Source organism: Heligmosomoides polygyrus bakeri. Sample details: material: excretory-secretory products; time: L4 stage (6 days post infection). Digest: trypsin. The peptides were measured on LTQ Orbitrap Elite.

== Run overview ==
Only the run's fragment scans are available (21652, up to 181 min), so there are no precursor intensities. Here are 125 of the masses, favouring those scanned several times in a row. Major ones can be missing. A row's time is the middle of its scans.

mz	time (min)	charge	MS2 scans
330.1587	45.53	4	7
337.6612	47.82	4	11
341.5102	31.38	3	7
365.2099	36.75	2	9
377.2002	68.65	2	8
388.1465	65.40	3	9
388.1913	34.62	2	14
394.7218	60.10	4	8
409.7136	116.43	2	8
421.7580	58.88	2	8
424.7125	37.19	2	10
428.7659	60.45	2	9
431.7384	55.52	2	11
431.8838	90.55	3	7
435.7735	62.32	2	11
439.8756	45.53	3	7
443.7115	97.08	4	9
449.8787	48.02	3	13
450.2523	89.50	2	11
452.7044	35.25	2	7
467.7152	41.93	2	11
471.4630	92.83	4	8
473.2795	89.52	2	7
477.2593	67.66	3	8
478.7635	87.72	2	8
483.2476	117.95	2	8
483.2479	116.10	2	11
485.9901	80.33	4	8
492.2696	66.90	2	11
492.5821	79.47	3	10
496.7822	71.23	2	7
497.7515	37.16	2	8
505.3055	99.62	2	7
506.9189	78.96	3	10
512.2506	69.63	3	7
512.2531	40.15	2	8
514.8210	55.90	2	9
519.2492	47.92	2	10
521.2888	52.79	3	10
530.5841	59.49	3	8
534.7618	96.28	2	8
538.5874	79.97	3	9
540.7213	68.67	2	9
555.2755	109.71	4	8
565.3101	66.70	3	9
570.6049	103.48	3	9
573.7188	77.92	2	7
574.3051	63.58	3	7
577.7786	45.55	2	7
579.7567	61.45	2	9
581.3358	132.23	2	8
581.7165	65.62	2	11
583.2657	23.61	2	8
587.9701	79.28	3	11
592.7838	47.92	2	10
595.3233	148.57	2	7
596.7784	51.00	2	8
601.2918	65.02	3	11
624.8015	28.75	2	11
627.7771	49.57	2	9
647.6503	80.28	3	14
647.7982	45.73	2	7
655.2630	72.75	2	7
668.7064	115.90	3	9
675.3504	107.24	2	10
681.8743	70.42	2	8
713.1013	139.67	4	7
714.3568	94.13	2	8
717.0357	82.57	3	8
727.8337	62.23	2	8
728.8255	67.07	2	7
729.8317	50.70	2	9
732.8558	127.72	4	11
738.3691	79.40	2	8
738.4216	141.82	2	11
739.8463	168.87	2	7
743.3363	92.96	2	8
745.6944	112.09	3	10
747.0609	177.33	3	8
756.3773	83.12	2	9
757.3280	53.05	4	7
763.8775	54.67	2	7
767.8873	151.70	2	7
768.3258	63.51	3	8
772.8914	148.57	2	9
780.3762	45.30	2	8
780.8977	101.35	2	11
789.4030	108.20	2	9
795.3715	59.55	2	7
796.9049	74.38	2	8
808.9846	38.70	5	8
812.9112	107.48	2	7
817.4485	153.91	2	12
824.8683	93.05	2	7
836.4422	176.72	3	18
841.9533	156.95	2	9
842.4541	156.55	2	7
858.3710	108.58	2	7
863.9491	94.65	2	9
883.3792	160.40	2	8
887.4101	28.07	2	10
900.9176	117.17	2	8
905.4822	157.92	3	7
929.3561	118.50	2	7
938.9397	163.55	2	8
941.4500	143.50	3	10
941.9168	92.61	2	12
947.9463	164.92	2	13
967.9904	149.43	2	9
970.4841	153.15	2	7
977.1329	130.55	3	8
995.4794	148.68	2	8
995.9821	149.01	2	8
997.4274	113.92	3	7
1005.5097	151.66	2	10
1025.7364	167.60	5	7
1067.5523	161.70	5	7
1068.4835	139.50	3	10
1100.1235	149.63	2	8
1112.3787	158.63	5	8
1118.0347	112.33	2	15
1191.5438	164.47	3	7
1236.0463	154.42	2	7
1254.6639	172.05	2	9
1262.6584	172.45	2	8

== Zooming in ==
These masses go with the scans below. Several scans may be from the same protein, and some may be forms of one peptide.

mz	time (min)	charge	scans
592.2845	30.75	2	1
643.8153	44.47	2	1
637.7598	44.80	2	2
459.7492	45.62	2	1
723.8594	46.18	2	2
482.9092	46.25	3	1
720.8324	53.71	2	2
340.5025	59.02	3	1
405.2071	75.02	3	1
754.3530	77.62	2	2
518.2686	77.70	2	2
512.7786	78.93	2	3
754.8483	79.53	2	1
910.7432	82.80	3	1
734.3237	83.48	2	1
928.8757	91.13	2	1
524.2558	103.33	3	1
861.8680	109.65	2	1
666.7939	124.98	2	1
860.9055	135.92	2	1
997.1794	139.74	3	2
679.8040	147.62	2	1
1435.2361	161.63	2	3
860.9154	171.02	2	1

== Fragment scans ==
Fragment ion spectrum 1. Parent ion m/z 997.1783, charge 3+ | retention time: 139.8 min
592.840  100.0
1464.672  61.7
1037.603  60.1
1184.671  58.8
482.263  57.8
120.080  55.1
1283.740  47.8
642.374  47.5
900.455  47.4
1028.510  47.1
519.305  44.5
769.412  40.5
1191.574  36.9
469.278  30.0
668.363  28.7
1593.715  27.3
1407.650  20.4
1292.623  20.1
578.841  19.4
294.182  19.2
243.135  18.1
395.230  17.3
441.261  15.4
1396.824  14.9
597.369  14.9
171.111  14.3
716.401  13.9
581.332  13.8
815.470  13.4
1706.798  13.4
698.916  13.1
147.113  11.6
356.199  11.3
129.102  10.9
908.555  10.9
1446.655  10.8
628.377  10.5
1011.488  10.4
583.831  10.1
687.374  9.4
Suggested sequence: VAANLKPTLEFVLEGDTYQMTSVSTFK (prob. 99%)
Source protein: FABP domain-containing protein (HPBE_LOCUS17755, A0A183G7I2)
Peak labels:
* 147.113 = y1
* 294.182 = y2
* 395.230 = y3
* 482.263 = y4
* 581.332 = y5
* 668.363 = y6
* 769.412 = y7
* 900.455 = y8
* 1028.510 = y9
* 1191.574 = y10
* 1292.623 = y11
* 1407.650 = y12
* 1464.672 = y13
* 1593.715 = y14
* 1706.798 = y15
* 171.111 = b2
* 469.278 = b5
* 597.369 = b6
* 908.555 = b9
* 1037.603 = b10
* 519.305 = b10++
* 1184.671 = b11
* 592.840 = b11++
* 1283.740 = b12
* 642.374 = b12++
* 1396.824 = b13
* 698.916 = b13++
* 129.102 = y1-H2O
* 1011.488 = y9-NH3
* 1446.655 = y13-H2O
* 583.831 = b11-H2O++
* 243.135 = internal-LE
* 687.374 = internal-PTLEFV
* 120.080 = imm F

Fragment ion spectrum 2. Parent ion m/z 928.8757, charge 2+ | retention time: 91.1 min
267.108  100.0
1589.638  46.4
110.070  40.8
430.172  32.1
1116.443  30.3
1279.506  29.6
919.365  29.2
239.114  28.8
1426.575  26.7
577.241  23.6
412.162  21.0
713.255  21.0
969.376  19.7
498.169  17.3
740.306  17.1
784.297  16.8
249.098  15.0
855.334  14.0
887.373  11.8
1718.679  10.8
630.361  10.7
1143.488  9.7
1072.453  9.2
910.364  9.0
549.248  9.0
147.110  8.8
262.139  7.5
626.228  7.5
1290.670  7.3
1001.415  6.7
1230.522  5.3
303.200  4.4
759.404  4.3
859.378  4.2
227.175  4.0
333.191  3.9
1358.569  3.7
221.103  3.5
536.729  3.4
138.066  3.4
Suggested sequence: HEYFYFNAASQSC[+45.9877]DK with an M+1 precursor (prob. 99%)
Source protein: Kunitz/Bovine pancreatic trypsin inhibitor domain protein (HPBE_LOCUS19695, A0A3P8C4N6)
Peak labels:
* 262.139 = y2
* 498.169 = y4
* 626.228 = y5
* 713.255 = y6
* 784.297 = y7
* 855.334 = y8
* 969.376 = y9
* 1116.443 = y10
* 1279.506 = y11
* 1426.575 = y12
* 1589.638 = y13
* 1718.679 = y14
* 267.108 = b2
* 430.172 = b3
* 577.241 = b4
* 740.306 = b5
* 887.373 = b6
* 1001.415 = b7
* 1072.453 = b8
* 536.729 = b8++
* 1143.488 = b9
* 1230.522 = b10
* 1358.569 = b11
* 249.098 = b2-H2O
* 412.162 = b3-H2O
* 239.114 = a2
* 549.248 = a4
* 859.378 = a6
* 919.365 = prec-H2O++
* 110.070 = imm H

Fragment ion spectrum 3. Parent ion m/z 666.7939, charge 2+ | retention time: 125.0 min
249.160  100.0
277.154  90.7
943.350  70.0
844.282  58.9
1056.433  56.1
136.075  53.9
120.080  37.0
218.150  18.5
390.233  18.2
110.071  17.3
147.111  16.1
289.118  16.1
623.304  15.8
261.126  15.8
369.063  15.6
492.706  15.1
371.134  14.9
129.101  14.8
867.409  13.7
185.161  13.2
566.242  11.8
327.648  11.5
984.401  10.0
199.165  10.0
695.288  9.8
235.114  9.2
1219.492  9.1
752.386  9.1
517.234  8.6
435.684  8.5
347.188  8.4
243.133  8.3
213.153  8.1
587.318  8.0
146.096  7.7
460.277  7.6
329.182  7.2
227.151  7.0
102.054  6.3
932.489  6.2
Suggested sequence: LYIVC[+45.9877]EC[+45.9877]NGVK (prob. 99%)
Source protein: FABP domain-containing protein (HPBE_LOCUS17755, A0A183G7I2)
Peak labels:
* 147.111 = y1
* 566.242 = y5
* 695.288 = y6
* 844.282 = y7
* 943.350 = y8
* 1056.433 = y9
* 1219.492 = y10
* 277.154 = b2
* 129.101 = y1-H2O
* 249.160 = a2
* 102.054 = imm E
* 136.075 = imm Y

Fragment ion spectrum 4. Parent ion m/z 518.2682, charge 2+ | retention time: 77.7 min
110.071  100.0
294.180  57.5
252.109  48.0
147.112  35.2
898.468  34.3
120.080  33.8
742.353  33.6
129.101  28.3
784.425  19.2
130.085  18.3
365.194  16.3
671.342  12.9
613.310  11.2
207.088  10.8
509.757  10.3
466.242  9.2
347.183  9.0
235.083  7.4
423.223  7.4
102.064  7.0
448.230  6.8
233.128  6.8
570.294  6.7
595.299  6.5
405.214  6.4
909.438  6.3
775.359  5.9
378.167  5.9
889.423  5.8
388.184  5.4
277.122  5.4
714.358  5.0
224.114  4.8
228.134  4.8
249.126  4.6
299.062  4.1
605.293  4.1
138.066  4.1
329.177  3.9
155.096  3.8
Suggested sequence: HNITFEFK (prob. 99%)
Source protein: FABP domain-containing protein (HPBE_LOCUS7581, A0A183FKC6)
Peak labels:
* 147.112 = y1
* 294.180 = y2
* 423.223 = y3
* 570.294 = y4
* 671.342 = y5
* 784.425 = y6
* 898.468 = y7
* 252.109 = b2
* 365.194 = b3
* 466.242 = b4
* 613.310 = b5
* 742.353 = b6
* 889.423 = b7
* 130.085 = y1-NH3
* 405.214 = y3-H2O
* 235.083 = b2-NH3
* 347.183 = b3-H2O
* 448.230 = b4-H2O
* 595.299 = b5-H2O
* 224.114 = a2
* 714.358 = a6
* 509.757 = prec-NH3++
* 228.134 = internal-NI
* 249.126 = internal-TF
* 378.167 = internal-TFE
* 110.071 = imm H
* 120.080 = imm F

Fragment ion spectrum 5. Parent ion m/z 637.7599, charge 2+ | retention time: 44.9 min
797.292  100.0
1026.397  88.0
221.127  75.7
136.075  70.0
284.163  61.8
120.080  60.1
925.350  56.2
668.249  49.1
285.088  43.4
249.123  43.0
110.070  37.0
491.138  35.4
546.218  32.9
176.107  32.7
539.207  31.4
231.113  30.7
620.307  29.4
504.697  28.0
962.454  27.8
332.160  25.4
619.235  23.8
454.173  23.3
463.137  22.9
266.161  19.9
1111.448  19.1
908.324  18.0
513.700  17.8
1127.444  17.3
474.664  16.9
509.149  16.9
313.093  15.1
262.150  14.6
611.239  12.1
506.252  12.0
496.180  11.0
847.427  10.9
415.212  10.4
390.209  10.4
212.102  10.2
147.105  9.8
Suggested sequence: FTTQEEC[+45.9877]QSR (prob. 99%)
Source protein: Kunitz/Bovine pancreatic trypsin inhibitor domain protein (HPBE_LOCUS19695, A0A3P8C4N6)
Peak labels:
* 262.150 = y2
* 390.209 = y3
* 539.207 = y4
* 668.249 = y5
* 797.292 = y6
* 925.350 = y7
* 1026.397 = y8
* 513.700 = y8++
* 1127.444 = y9
* 249.123 = b2
* 908.324 = y7-NH3
* 454.173 = y7-H2O++
* 504.697 = y8-H2O++
* 231.113 = b2-H2O
* 332.160 = b3-H2O
* 221.127 = a2
* 120.080 = imm F

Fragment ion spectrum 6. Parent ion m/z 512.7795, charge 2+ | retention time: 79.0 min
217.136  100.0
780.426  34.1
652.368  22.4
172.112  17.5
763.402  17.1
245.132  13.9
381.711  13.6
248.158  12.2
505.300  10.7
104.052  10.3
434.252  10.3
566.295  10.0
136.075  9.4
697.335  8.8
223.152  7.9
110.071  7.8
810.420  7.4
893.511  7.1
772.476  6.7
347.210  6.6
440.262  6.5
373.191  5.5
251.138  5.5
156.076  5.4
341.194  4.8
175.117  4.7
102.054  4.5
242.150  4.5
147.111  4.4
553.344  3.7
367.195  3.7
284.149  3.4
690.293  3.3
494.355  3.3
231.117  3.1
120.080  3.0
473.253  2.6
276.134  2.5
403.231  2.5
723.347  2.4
Suggested sequence: MIQFASVTK (prob. 99%)
Source protein: FABP domain-containing protein (HPBE_LOCUS7581, A0A183FKC6)
Peak labels:
* 147.111 = y1
* 248.158 = y2
* 505.300 = y5
* 652.368 = y6
* 780.426 = y7
* 893.511 = y8
* 245.132 = b2
* 373.191 = b3
* 763.402 = y7-NH3
* 381.711 = y7-H2O++
* 217.136 = a2
* 242.150 = internal-IQ
* 276.134 = internal-QF
* 104.052 = imm M
* 120.080 = imm F

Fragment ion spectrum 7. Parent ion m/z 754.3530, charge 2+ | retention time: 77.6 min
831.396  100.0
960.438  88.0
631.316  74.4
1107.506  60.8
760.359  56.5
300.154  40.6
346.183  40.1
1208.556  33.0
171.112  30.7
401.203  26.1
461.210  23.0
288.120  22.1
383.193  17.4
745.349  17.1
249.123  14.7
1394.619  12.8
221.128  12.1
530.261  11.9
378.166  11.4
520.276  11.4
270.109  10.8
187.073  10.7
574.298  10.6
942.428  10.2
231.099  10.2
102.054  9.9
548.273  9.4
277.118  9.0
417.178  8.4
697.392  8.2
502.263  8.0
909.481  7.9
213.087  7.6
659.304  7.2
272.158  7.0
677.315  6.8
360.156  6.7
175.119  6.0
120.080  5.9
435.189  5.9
Suggested sequence: LGETFEAEGLDGNR (prob. 99%)
Source protein: FABP domain-containing protein (HPBE_LOCUS7581, A0A183FKC6)
Peak labels:
* 175.119 = y1
* 346.183 = y3
* 461.210 = y4
* 574.298 = y5
* 631.316 = y6
* 760.359 = y7
* 831.396 = y8
* 960.438 = y9
* 1107.506 = y10
* 1208.556 = y11
* 1394.619 = y13
* 171.112 = b2
* 300.154 = b3
* 401.203 = b4
* 548.273 = b5
* 677.315 = b6
* 942.428 = y9-H2O
* 383.193 = b4-H2O
* 530.261 = b5-H2O
* 659.304 = b6-H2O
* 272.158 = a3
* 520.276 = a5
* 745.349 = prec-H2O++
* 187.073 = internal-GE
* 213.087 = internal-ET-H2O
* 221.128 = internal-TF-CO
* 231.099 = internal-ET
* 249.123 = internal-TF
* 270.109 = internal-GET-H2O
* 277.118 = internal-FE
* 288.120 = internal-GET
* 360.156 = internal-ETF-H2O
* 378.166 = internal-ETF
* 435.189 = internal-GETF
* 102.054 = imm E
* 120.080 = imm F

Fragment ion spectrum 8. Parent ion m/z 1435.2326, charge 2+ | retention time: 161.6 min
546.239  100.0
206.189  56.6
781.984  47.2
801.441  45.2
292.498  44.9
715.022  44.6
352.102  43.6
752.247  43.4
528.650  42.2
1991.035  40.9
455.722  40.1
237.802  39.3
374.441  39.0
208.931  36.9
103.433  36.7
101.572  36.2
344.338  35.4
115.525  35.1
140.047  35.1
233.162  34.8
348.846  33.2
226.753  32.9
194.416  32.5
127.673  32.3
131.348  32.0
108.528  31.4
Suggested sequence: not identified

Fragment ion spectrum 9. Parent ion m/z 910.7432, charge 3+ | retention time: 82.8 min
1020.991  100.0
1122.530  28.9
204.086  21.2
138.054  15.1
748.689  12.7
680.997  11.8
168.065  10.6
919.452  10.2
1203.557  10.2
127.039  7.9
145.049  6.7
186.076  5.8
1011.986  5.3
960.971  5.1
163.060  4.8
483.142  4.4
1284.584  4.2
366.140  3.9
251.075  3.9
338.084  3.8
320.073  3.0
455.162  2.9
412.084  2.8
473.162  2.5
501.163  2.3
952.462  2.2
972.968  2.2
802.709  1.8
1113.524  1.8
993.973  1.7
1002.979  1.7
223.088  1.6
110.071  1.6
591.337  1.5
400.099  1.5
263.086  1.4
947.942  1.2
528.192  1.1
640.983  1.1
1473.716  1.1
Suggested sequence: no peptide assigned

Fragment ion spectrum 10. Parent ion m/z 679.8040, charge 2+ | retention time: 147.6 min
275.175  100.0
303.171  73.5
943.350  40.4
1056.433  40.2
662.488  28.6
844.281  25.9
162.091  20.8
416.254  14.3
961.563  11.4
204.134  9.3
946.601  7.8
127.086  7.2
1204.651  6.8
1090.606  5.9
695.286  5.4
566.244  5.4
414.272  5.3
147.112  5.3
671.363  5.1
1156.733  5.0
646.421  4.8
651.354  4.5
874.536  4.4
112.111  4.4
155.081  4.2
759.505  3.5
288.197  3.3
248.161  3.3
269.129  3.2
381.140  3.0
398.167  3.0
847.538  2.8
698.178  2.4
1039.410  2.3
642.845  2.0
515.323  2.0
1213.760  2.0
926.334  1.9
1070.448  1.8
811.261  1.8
Against scan 3, this peptide measures about 26.02 Da heavier. Shared peaks include scan 3's y1, y5, y6, y7, y8 and y9. Moved by the same mass: that scan's b2 to 303.171.
Suggested sequence: [+26.0157]-LYIVC[+45.9877]EC[+45.9877]NGVK (prob. 75%)
Source protein: FABP domain-containing protein (HPBE_LOCUS17755, A0A183G7I2), if the peptide is right
Peak labels:
* 147.112 = y1
* 566.244 = y5
* 695.286 = y6
* 844.281 = y7
* 943.350 = y8
* 1056.433 = y9
* 303.171 = b2
* 416.254 = b3
* 515.323 = b4
* 1039.410 = y9-NH3
* 112.111 = a1
* 275.175 = a2

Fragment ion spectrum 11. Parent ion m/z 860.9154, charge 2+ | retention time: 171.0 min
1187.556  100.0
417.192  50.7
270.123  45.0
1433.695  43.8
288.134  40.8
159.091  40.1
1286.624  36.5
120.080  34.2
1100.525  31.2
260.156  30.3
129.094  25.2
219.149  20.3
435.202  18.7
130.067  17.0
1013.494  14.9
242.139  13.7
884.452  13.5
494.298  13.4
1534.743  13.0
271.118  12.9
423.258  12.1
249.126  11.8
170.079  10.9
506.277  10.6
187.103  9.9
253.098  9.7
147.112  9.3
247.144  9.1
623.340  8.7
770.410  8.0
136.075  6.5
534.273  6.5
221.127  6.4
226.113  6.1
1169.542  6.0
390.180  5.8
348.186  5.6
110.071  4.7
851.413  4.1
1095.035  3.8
Suggested sequence: WTFVSSENFEAYLK (prob. 99%)
Source protein: FABP domain-containing protein (HPBE_LOCUS17755, A0A183G7I2)
Peak labels:
* 147.112 = y1
* 423.258 = y3
* 494.298 = y4
* 623.340 = y5
* 770.410 = y6
* 884.452 = y7
* 1013.494 = y8
* 1100.525 = y9
* 1187.556 = y10
* 1286.624 = y11
* 1433.695 = y12
* 1534.743 = y13
* 288.134 = b2
* 435.202 = b3
* 534.273 = b4
* 1169.542 = y10-H2O
* 270.123 = b2-H2O
* 417.192 = b3-H2O
* 506.277 = a4
* 219.149 = internal-FV-CO
* 221.127 = internal-TF-CO
* 247.144 = internal-FV
* 249.126 = internal-TF
* 120.080 = imm F
* 136.075 = imm Y
* 159.091 = imm W

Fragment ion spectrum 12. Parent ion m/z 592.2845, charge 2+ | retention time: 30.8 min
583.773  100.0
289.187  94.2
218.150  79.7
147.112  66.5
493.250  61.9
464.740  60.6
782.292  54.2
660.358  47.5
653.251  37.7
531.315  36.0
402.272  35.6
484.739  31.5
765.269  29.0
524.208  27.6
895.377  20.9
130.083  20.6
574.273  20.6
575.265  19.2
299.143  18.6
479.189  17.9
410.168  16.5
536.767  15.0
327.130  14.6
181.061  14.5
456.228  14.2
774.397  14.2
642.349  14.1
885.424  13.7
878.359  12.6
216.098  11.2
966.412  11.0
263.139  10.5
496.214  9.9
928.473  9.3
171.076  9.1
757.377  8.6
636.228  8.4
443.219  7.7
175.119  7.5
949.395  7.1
Suggested sequence: no confident match

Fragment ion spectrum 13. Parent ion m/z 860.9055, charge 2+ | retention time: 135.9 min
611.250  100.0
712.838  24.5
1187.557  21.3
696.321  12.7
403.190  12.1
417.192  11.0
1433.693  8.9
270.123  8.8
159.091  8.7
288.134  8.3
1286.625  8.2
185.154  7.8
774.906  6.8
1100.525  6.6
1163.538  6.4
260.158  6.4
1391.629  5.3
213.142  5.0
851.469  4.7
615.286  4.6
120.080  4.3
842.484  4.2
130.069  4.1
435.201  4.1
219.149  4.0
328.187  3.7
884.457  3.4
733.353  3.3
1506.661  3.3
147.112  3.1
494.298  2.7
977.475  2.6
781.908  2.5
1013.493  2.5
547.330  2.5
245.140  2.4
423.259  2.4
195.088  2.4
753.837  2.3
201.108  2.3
Same precursor as scan 11, but 35 min earlier. The peaks in common include scan 11's y3, y4, y7, y8, y9, y10, y11 and y12.
Suggested sequence: WTFVSSENFEAYLK (prob. 90%)
Source protein: FABP domain-containing protein (HPBE_LOCUS17755, A0A183G7I2)
Peak labels:
* 147.112 = y1
* 423.259 = y3
* 494.298 = y4
* 884.457 = y7
* 1013.493 = y8
* 1100.525 = y9
* 1187.557 = y10
* 1286.625 = y11
* 1433.693 = y12
* 288.134 = b2
* 435.201 = b3
* 270.123 = b2-H2O
* 417.192 = b3-H2O
* 120.080 = imm F
* 159.091 = imm W

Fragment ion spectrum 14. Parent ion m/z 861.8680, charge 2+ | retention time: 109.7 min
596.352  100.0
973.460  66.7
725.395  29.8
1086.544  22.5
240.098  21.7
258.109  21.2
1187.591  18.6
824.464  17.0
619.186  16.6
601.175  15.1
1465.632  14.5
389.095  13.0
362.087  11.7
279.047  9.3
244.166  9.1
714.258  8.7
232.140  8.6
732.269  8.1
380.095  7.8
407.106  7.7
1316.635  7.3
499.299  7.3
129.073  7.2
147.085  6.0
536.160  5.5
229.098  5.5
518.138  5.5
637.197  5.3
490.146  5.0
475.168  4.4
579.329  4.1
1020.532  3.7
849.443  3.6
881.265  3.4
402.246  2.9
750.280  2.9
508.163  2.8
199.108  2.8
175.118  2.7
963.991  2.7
Suggested sequence: EQC[+45.9877]ETIC[+45.9877]VEPPGIGR (prob. 99%)
Source protein: Kunitz/Bovine pancreatic trypsin inhibitor domain protein (HPBE_LOCUS19695, A0A3P8C4N6)
Peak labels:
* 175.118 = y1
* 232.140 = y2
* 402.246 = y4
* 499.299 = y5
* 596.352 = y6
* 725.395 = y7
* 824.464 = y8
* 973.460 = y9
* 1086.544 = y10
* 1187.591 = y11
* 1316.635 = y12
* 1465.632 = y13
* 258.109 = b2
* 407.106 = b3
* 637.197 = b5
* 750.280 = b6
* 579.329 = y6-NH3
* 240.098 = b2-H2O
* 389.095 = b3-H2O
* 518.138 = b4-H2O
* 619.186 = b5-H2O
* 732.269 = b6-H2O
* 881.265 = b7-H2O
* 279.047 = internal-C[+45.9877]E
* 362.087 = internal-C[+45.9877]ET-H2O
* 380.095 = internal-C[+45.9877]ET
* 475.168 = internal-C[+45.9877]VEP

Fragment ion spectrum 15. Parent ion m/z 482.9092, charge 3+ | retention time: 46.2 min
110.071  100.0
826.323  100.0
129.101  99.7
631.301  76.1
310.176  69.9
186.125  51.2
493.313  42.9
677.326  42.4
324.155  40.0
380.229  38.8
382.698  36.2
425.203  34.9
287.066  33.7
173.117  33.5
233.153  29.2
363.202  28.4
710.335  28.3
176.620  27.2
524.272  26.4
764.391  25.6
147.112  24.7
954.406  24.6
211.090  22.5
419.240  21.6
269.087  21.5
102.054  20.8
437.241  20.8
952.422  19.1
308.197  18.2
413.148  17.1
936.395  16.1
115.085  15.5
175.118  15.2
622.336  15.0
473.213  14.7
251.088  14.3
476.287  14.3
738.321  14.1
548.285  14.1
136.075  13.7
Suggested sequence: GKPPIEN[+0.9840]GEVDYK (prob. 98%)
Source protein: EF-hand domain-containing protein (HPBE_LOCUS6372, A0A183FHT1)
Peak labels:
* 147.112 = y1
* 310.176 = y2
* 425.203 = y3
* 524.272 = y4
* 710.335 = y6
* 954.406 = y8
* 631.301 = y11++
* 186.125 = b2
* 380.229 = b4
* 493.313 = b5
* 129.101 = y1-H2O
* 936.395 = y8-H2O
* 363.202 = b4-NH3
* 476.287 = b5-NH3
* 308.197 = internal-PPI
* 437.241 = internal-PPIE
* 102.054 = imm E
* 136.075 = imm Y

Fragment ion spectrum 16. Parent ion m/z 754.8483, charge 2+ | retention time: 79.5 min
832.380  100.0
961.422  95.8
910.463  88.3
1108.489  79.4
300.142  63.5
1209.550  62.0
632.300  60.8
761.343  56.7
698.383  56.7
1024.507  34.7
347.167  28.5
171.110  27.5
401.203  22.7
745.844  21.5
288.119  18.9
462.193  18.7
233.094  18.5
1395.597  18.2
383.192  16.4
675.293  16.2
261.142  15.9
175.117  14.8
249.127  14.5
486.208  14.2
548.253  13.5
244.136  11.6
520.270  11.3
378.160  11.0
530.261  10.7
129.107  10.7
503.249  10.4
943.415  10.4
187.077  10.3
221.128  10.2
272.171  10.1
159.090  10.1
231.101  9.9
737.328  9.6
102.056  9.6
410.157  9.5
Relative to scan 7, this peptide measures about 0.99 Da heavier. The peaks in common include scan 7's b2, b4 and y1. Moved by the same mass: scan 7's y3 to 347.167, y4 to 462.193, y6 to 632.300, y7 to 761.343, y8 to 832.380.
Suggested sequence: LGETFEAEGLDGN[+0.9840]R (prob. 95%)
Source protein: FABP domain-containing protein (HPBE_LOCUS7581, A0A183FKC6)
Peak labels:
* 175.117 = y1
* 347.167 = y3
* 462.193 = y4
* 632.300 = y6
* 761.343 = y7
* 832.380 = y8
* 961.422 = y9
* 1108.489 = y10
* 1395.597 = y13
* 171.110 = b2
* 401.203 = b4
* 943.415 = y9-H2O
* 383.192 = b4-H2O
* 530.261 = b5-H2O
* 745.844 = prec-H2O++
* 288.119 = internal-GET
* 102.056 = imm E

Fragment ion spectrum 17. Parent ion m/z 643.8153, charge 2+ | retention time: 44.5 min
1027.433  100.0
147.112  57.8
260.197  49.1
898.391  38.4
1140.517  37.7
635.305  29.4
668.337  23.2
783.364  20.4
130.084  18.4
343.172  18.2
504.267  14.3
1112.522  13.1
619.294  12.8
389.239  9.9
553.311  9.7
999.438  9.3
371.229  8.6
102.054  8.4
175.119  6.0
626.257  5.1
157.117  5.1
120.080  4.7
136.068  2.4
Suggested sequence: RGEPLDDDEIK (prob. 99%)
Source protein: EF-hand domain-containing protein (HPBE_LOCUS6372, A0A183FHT1)
Peak labels:
* 147.112 = y1
* 260.197 = y2
* 389.239 = y3
* 504.267 = y4
* 619.294 = y5
* 343.172 = b3
* 553.311 = b5
* 668.337 = b6
* 783.364 = b7
* 898.391 = b8
* 1027.433 = b9
* 1140.517 = b10
* 130.084 = y1-NH3
* 371.229 = y3-H2O
* 999.438 = a9
* 1112.522 = a10
* 635.305 = prec-NH3++
* 102.054 = imm E

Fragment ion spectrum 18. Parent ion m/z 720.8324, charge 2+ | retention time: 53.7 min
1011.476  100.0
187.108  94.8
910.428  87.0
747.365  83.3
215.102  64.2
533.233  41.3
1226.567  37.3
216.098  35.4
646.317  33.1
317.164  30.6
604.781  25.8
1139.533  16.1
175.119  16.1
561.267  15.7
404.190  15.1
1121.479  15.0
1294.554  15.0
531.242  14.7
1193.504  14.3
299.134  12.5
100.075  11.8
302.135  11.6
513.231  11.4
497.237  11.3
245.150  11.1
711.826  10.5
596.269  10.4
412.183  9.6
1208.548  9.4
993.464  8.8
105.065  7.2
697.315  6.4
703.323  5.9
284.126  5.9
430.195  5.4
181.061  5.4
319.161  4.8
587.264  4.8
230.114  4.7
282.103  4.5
Suggested sequence: DVSQTYTIENDR (prob. 99%)
Source protein: FABP domain-containing protein (HPBE_LOCUS17755, A0A183G7I2)
Peak labels:
* 175.119 = y1
* 404.190 = y3
* 533.233 = y4
* 646.317 = y5
* 747.365 = y6
* 910.428 = y7
* 1011.476 = y8
* 1139.533 = y9
* 1226.567 = y10
* 215.102 = b2
* 302.135 = b3
* 430.195 = b4
* 531.242 = b5
* 993.464 = y8-H2O
* 497.237 = y8-H2O++
* 561.267 = y9-H2O++
* 1208.548 = y10-H2O
* 604.781 = y10-H2O++
* 284.126 = b3-H2O
* 412.183 = b4-H2O
* 513.231 = b5-H2O
* 187.108 = a2
* 711.826 = prec-H2O++
* 216.098 = internal-SQ
* 230.114 = internal-QT

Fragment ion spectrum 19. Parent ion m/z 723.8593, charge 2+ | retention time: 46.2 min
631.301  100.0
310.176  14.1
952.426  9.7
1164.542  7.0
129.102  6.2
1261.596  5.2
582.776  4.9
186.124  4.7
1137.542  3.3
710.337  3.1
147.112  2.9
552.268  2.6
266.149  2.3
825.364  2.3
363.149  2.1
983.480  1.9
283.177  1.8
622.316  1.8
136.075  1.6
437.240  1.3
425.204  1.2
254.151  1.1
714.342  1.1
The same neutral mass as scan 15, at another charge and at about the same time. Recurring here: that scan's b2, y1, y2, y3, y6 and y11++.
Suggested sequence: GKPPIEN[+0.9840]GEVDYK (prob. 98%)
Source protein: EF-hand domain-containing protein (HPBE_LOCUS6372, A0A183FHT1)
Peak labels:
* 147.112 = y1
* 310.176 = y2
* 425.204 = y3
* 710.337 = y6
* 825.364 = y7
* 1164.542 = y10
* 582.776 = y10++
* 1261.596 = y11
* 631.301 = y11++
* 186.124 = b2
* 283.177 = b3
* 1137.542 = b11
* 129.102 = y1-H2O
* 266.149 = b3-NH3
* 437.240 = internal-PPIE
* 552.268 = internal-PPIEN[+0.9840]
* 136.075 = imm Y

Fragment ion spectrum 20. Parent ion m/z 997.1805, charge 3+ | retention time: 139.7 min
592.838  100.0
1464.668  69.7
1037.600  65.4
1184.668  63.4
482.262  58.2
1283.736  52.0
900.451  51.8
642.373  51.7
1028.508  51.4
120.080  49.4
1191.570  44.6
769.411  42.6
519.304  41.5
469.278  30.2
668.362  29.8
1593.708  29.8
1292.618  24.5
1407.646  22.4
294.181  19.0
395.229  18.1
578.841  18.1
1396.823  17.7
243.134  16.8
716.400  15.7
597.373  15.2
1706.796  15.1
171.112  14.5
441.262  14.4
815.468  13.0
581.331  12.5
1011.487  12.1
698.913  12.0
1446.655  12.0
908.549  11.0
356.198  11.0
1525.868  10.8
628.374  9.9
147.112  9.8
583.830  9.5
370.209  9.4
Same precursor as scan 1 and at about the same time. The peaks in common include that scan's y8, y9, y10, y11, y12, y13, y14 and y15.
Suggested sequence: VAANLKPTLEFVLEGDTYQMTSVSTFK (prob. 99%)
Source protein: FABP domain-containing protein (HPBE_LOCUS17755, A0A183G7I2)
Peak labels:
* 147.112 = y1
* 294.181 = y2
* 395.229 = y3
* 482.262 = y4
* 581.331 = y5
* 668.362 = y6
* 769.411 = y7
* 900.451 = y8
* 1028.508 = y9
* 1191.570 = y10
* 1292.618 = y11
* 1407.646 = y12
* 1464.668 = y13
* 1593.708 = y14
* 1706.796 = y15
* 171.112 = b2
* 469.278 = b5
* 597.373 = b6
* 908.549 = b9
* 1037.600 = b10
* 519.304 = b10++
* 1184.668 = b11
* 592.838 = b11++
* 1283.736 = b12
* 642.373 = b12++
* 1396.823 = b13
* 698.913 = b13++
* 1525.868 = b14
* 1011.487 = y9-NH3
* 1446.655 = y13-H2O
* 583.830 = b11-H2O++
* 243.134 = internal-LE
* 370.209 = internal-AANL
* 120.080 = imm F

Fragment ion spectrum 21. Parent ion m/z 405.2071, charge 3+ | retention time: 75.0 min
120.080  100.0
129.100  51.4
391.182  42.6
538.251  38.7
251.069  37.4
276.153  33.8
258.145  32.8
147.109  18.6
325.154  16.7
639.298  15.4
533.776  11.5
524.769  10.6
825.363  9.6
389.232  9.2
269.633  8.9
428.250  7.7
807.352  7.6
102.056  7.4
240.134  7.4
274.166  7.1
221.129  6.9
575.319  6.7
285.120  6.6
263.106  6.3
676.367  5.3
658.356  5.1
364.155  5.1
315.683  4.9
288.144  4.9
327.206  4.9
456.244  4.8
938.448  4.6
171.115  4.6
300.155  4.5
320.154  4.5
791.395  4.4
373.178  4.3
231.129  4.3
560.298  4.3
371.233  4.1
Suggested sequence: FKLGETFDEK (prob. 99%)
Source protein: FABP domain-containing protein (HPBE_LOCUS17755, A0A183G7I2)
Peak labels:
* 276.153 = y2
* 391.182 = y3
* 538.251 = y4
* 639.298 = y5
* 320.154 = y5++
* 825.363 = y7
* 533.776 = y9++
* 575.319 = b5
* 676.367 = b6
* 258.145 = y2-H2O
* 807.352 = y7-H2O
* 524.769 = y9-H2O++
* 658.356 = b6-H2O
* 171.115 = internal-LG
* 300.155 = internal-LGE
* 428.250 = internal-KLGE
* 102.056 = imm E
* 120.080 = imm F

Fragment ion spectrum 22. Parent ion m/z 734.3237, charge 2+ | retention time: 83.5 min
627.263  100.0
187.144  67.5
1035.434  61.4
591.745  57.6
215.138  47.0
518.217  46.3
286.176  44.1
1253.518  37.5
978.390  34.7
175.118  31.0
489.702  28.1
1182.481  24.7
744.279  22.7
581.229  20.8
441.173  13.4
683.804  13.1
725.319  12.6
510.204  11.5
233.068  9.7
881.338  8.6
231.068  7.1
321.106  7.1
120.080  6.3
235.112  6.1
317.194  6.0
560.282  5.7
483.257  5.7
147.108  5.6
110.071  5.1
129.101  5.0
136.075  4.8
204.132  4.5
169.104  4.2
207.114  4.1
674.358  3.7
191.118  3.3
Suggested sequence: TIAFGPHYAGC[+45.9877]ER (prob. 90%)
Source protein: Kunitz/Bovine pancreatic trypsin inhibitor domain protein (HPBE_LOCUS19695, A0A3P8C4N6)
Peak labels:
* 175.118 = y1
* 744.279 = y6
* 881.338 = y7
* 441.173 = y7++
* 978.390 = y8
* 489.702 = y8++
* 1182.481 = y10
* 591.745 = y10++
* 1253.518 = y11
* 627.263 = y11++
* 683.804 = y12++
* 215.138 = b2
* 286.176 = b3
* 187.144 = a2
* 725.319 = prec-H2O++
* 110.071 = imm H
* 120.080 = imm F
* 136.075 = imm Y

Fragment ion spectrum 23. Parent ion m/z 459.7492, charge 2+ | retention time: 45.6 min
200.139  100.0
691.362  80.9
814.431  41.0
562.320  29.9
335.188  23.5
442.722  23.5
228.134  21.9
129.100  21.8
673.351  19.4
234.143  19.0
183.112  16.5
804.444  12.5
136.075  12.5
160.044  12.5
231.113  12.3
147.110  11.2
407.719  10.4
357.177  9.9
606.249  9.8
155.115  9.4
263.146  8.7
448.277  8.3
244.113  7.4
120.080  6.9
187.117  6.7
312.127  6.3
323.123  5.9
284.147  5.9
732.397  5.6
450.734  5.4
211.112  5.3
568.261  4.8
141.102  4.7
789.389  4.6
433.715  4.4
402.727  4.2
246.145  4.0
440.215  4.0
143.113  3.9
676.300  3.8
Suggested sequence: NLENLTSK (prob. 99%)
Source protein: FABP domain-containing protein (HPBE_LOCUS7581, A0A183FKC6)
Peak labels:
* 234.143 = y2
* 448.277 = y4
* 562.320 = y5
* 691.362 = y6
* 804.444 = y7
* 402.727 = y7++
* 228.134 = b2
* 357.177 = b3
* 673.351 = y6-H2O
* 200.139 = a2

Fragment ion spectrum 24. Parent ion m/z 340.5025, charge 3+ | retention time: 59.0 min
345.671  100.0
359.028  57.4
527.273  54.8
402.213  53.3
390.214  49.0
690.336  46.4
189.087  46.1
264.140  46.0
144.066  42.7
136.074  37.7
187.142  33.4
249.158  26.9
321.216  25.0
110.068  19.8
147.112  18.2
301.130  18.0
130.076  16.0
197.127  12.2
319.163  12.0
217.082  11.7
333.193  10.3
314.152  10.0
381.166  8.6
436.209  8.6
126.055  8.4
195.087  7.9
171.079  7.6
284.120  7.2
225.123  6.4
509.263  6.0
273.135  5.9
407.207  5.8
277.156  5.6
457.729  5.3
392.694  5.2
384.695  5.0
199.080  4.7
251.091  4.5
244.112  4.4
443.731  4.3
Suggested sequence: DTLYHGWK (prob. 99%)
Source protein: FABP domain-containing protein (HPBE_LOCUS7581, A0A183FKC6)
Peak labels:
* 147.112 = y1
* 333.193 = y2
* 390.214 = y3
* 527.273 = y4
* 264.140 = y4++
* 690.336 = y5
* 345.671 = y5++
* 402.213 = y6++
* 217.082 = b2
* 509.263 = y4-H2O
* 443.731 = y7-H2O++
* 189.087 = a2
* 195.087 = internal-HG
* 249.158 = internal-LY-CO
* 273.135 = internal-YH-CO
* 277.156 = internal-LY
* 301.130 = internal-YH
* 381.166 = internal-HGW
* 136.074 = imm Y

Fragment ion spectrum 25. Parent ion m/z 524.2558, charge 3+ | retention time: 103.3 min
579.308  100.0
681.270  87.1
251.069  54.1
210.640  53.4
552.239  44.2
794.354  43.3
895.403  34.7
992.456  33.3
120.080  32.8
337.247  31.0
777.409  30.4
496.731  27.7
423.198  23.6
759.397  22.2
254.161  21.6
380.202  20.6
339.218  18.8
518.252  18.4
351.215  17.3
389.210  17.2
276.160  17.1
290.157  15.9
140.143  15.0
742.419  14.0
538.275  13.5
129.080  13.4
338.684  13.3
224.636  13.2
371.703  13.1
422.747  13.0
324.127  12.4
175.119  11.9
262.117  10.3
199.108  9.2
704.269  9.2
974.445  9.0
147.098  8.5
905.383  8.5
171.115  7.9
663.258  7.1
Suggested sequence: PRPPMPTIEEVC[+45.9877]R (prob. 99%)
Source protein: Kunitz/Bovine pancreatic trypsin inhibitor domain protein (HPBE_LOCUS19695, A0A3P8C4N6)
Peak labels:
* 175.119 = y1
* 681.270 = y5
* 794.354 = y6
* 895.403 = y7
* 992.456 = y8
* 496.731 = y8++
* 254.161 = b2
* 351.215 = b3
* 224.636 = b4++
* 579.308 = b5
* 290.157 = b5++
* 338.684 = b6++
* 777.409 = b7
* 389.210 = b7++
* 663.258 = y5-H2O
* 974.445 = y8-H2O
* 759.397 = b7-H2O
* 380.202 = b7-H2O++
* 518.252 = prec-H2O+++
* 199.108 = internal-PT

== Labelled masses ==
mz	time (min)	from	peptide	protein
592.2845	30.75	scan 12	unknown	-
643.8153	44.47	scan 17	RGEPLDDDEIK	EF-hand domain-containing protein (A0A183FHT1)
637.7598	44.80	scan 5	FTTQEEC[+45.9877]QSR	Kunitz/Bovine pancreatic trypsin inhibitor domain protein (A0A3P8C4N6)
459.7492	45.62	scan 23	NLENLTSK	FABP domain-containing protein (A0A183FKC6)
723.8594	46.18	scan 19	GKPPIEN[+0.9840]GEVDYK	EF-hand domain-containing protein (A0A183FHT1)
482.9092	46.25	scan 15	GKPPIEN[+0.9840]GEVDYK	EF-hand domain-containing protein (A0A183FHT1)
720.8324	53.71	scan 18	DVSQTYTIENDR	FABP domain-containing protein (A0A183G7I2)
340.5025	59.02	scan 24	DTLYHGWK	FABP domain-containing protein (A0A183FKC6)
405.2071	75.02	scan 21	FKLGETFDEK	FABP domain-containing protein (A0A183G7I2)
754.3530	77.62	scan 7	LGETFEAEGLDGNR	FABP domain-containing protein (A0A183FKC6)
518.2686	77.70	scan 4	HNITFEFK	FABP domain-containing protein (A0A183FKC6)
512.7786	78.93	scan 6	MIQFASVTK	FABP domain-containing protein (A0A183FKC6)
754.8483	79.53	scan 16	LGETFEAEGLDGN[+0.9840]R	FABP domain-containing protein (A0A183FKC6)
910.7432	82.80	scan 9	unknown	-
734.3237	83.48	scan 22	TIAFGPHYAGC[+45.9877]ER	Kunitz/Bovine pancreatic trypsin inhibitor domain protein (A0A3P8C4N6)
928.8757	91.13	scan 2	HEYFYFNAASQSC[+45.9877]DK with an M+1 precursor	Kunitz/Bovine pancreatic trypsin inhibitor domain protein (A0A3P8C4N6)
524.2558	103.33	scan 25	PRPPMPTIEEVC[+45.9877]R	Kunitz/Bovine pancreatic trypsin inhibitor domain protein (A0A3P8C4N6)
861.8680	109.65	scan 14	EQC[+45.9877]ETIC[+45.9877]VEPPGIGR	Kunitz/Bovine pancreatic trypsin inhibitor domain protein (A0A3P8C4N6)
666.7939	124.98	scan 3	LYIVC[+45.9877]EC[+45.9877]NGVK	FABP domain-containing protein (A0A183G7I2)
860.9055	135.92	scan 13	WTFVSSENFEAYLK	FABP domain-containing protein (A0A183G7I2)
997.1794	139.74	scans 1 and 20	VAANLKPTLEFVLEGDTYQMTSVSTFK	FABP domain-containing protein (A0A183G7I2)
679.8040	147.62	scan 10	[+26.0157]-LYIVC[+45.9877]EC[+45.9877]NGVK (uncertain)	FABP domain-containing protein (A0A183G7I2), if the peptide is right
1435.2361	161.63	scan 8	unknown	-
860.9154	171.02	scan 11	WTFVSSENFEAYLK	FABP domain-containing protein (A0A183G7I2)

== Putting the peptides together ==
- Scans 1, 3, 11, 13, 18, 20 and 21: 5 peptides of FABP domain-containing protein (HPBE_LOCUS17755, A0A183G7I2). These scans cover residues 11-24, 35-61, 67-76, 82-93 and 118-128 of its 138 residues. Scan 10 may belong here too.
- Scans 2, 5, 14, 22 and 25: 5 peptides of Kunitz/Bovine pancreatic trypsin inhibitor domain protein (HPBE_LOCUS19695, A0A3P8C4N6). These scans cover residues 192-204, 433-447, 537-549, 804-818 and 831-840 of its 1117 residues.
- Scans 4, 6, 7, 16, 23 and 24: 5 peptides of FABP domain-containing protein (HPBE_LOCUS7581, A0A183FKC6). These scans cover residues 61-69, 80-87 and 89-118 of its 176 residues.
- Scans 15, 17 and 19: 2 peptides of EF-hand domain-containing protein (HPBE_LOCUS6372, A0A183FHT1). These scans cover residues 162-172 and 177-189 of its 206 residues.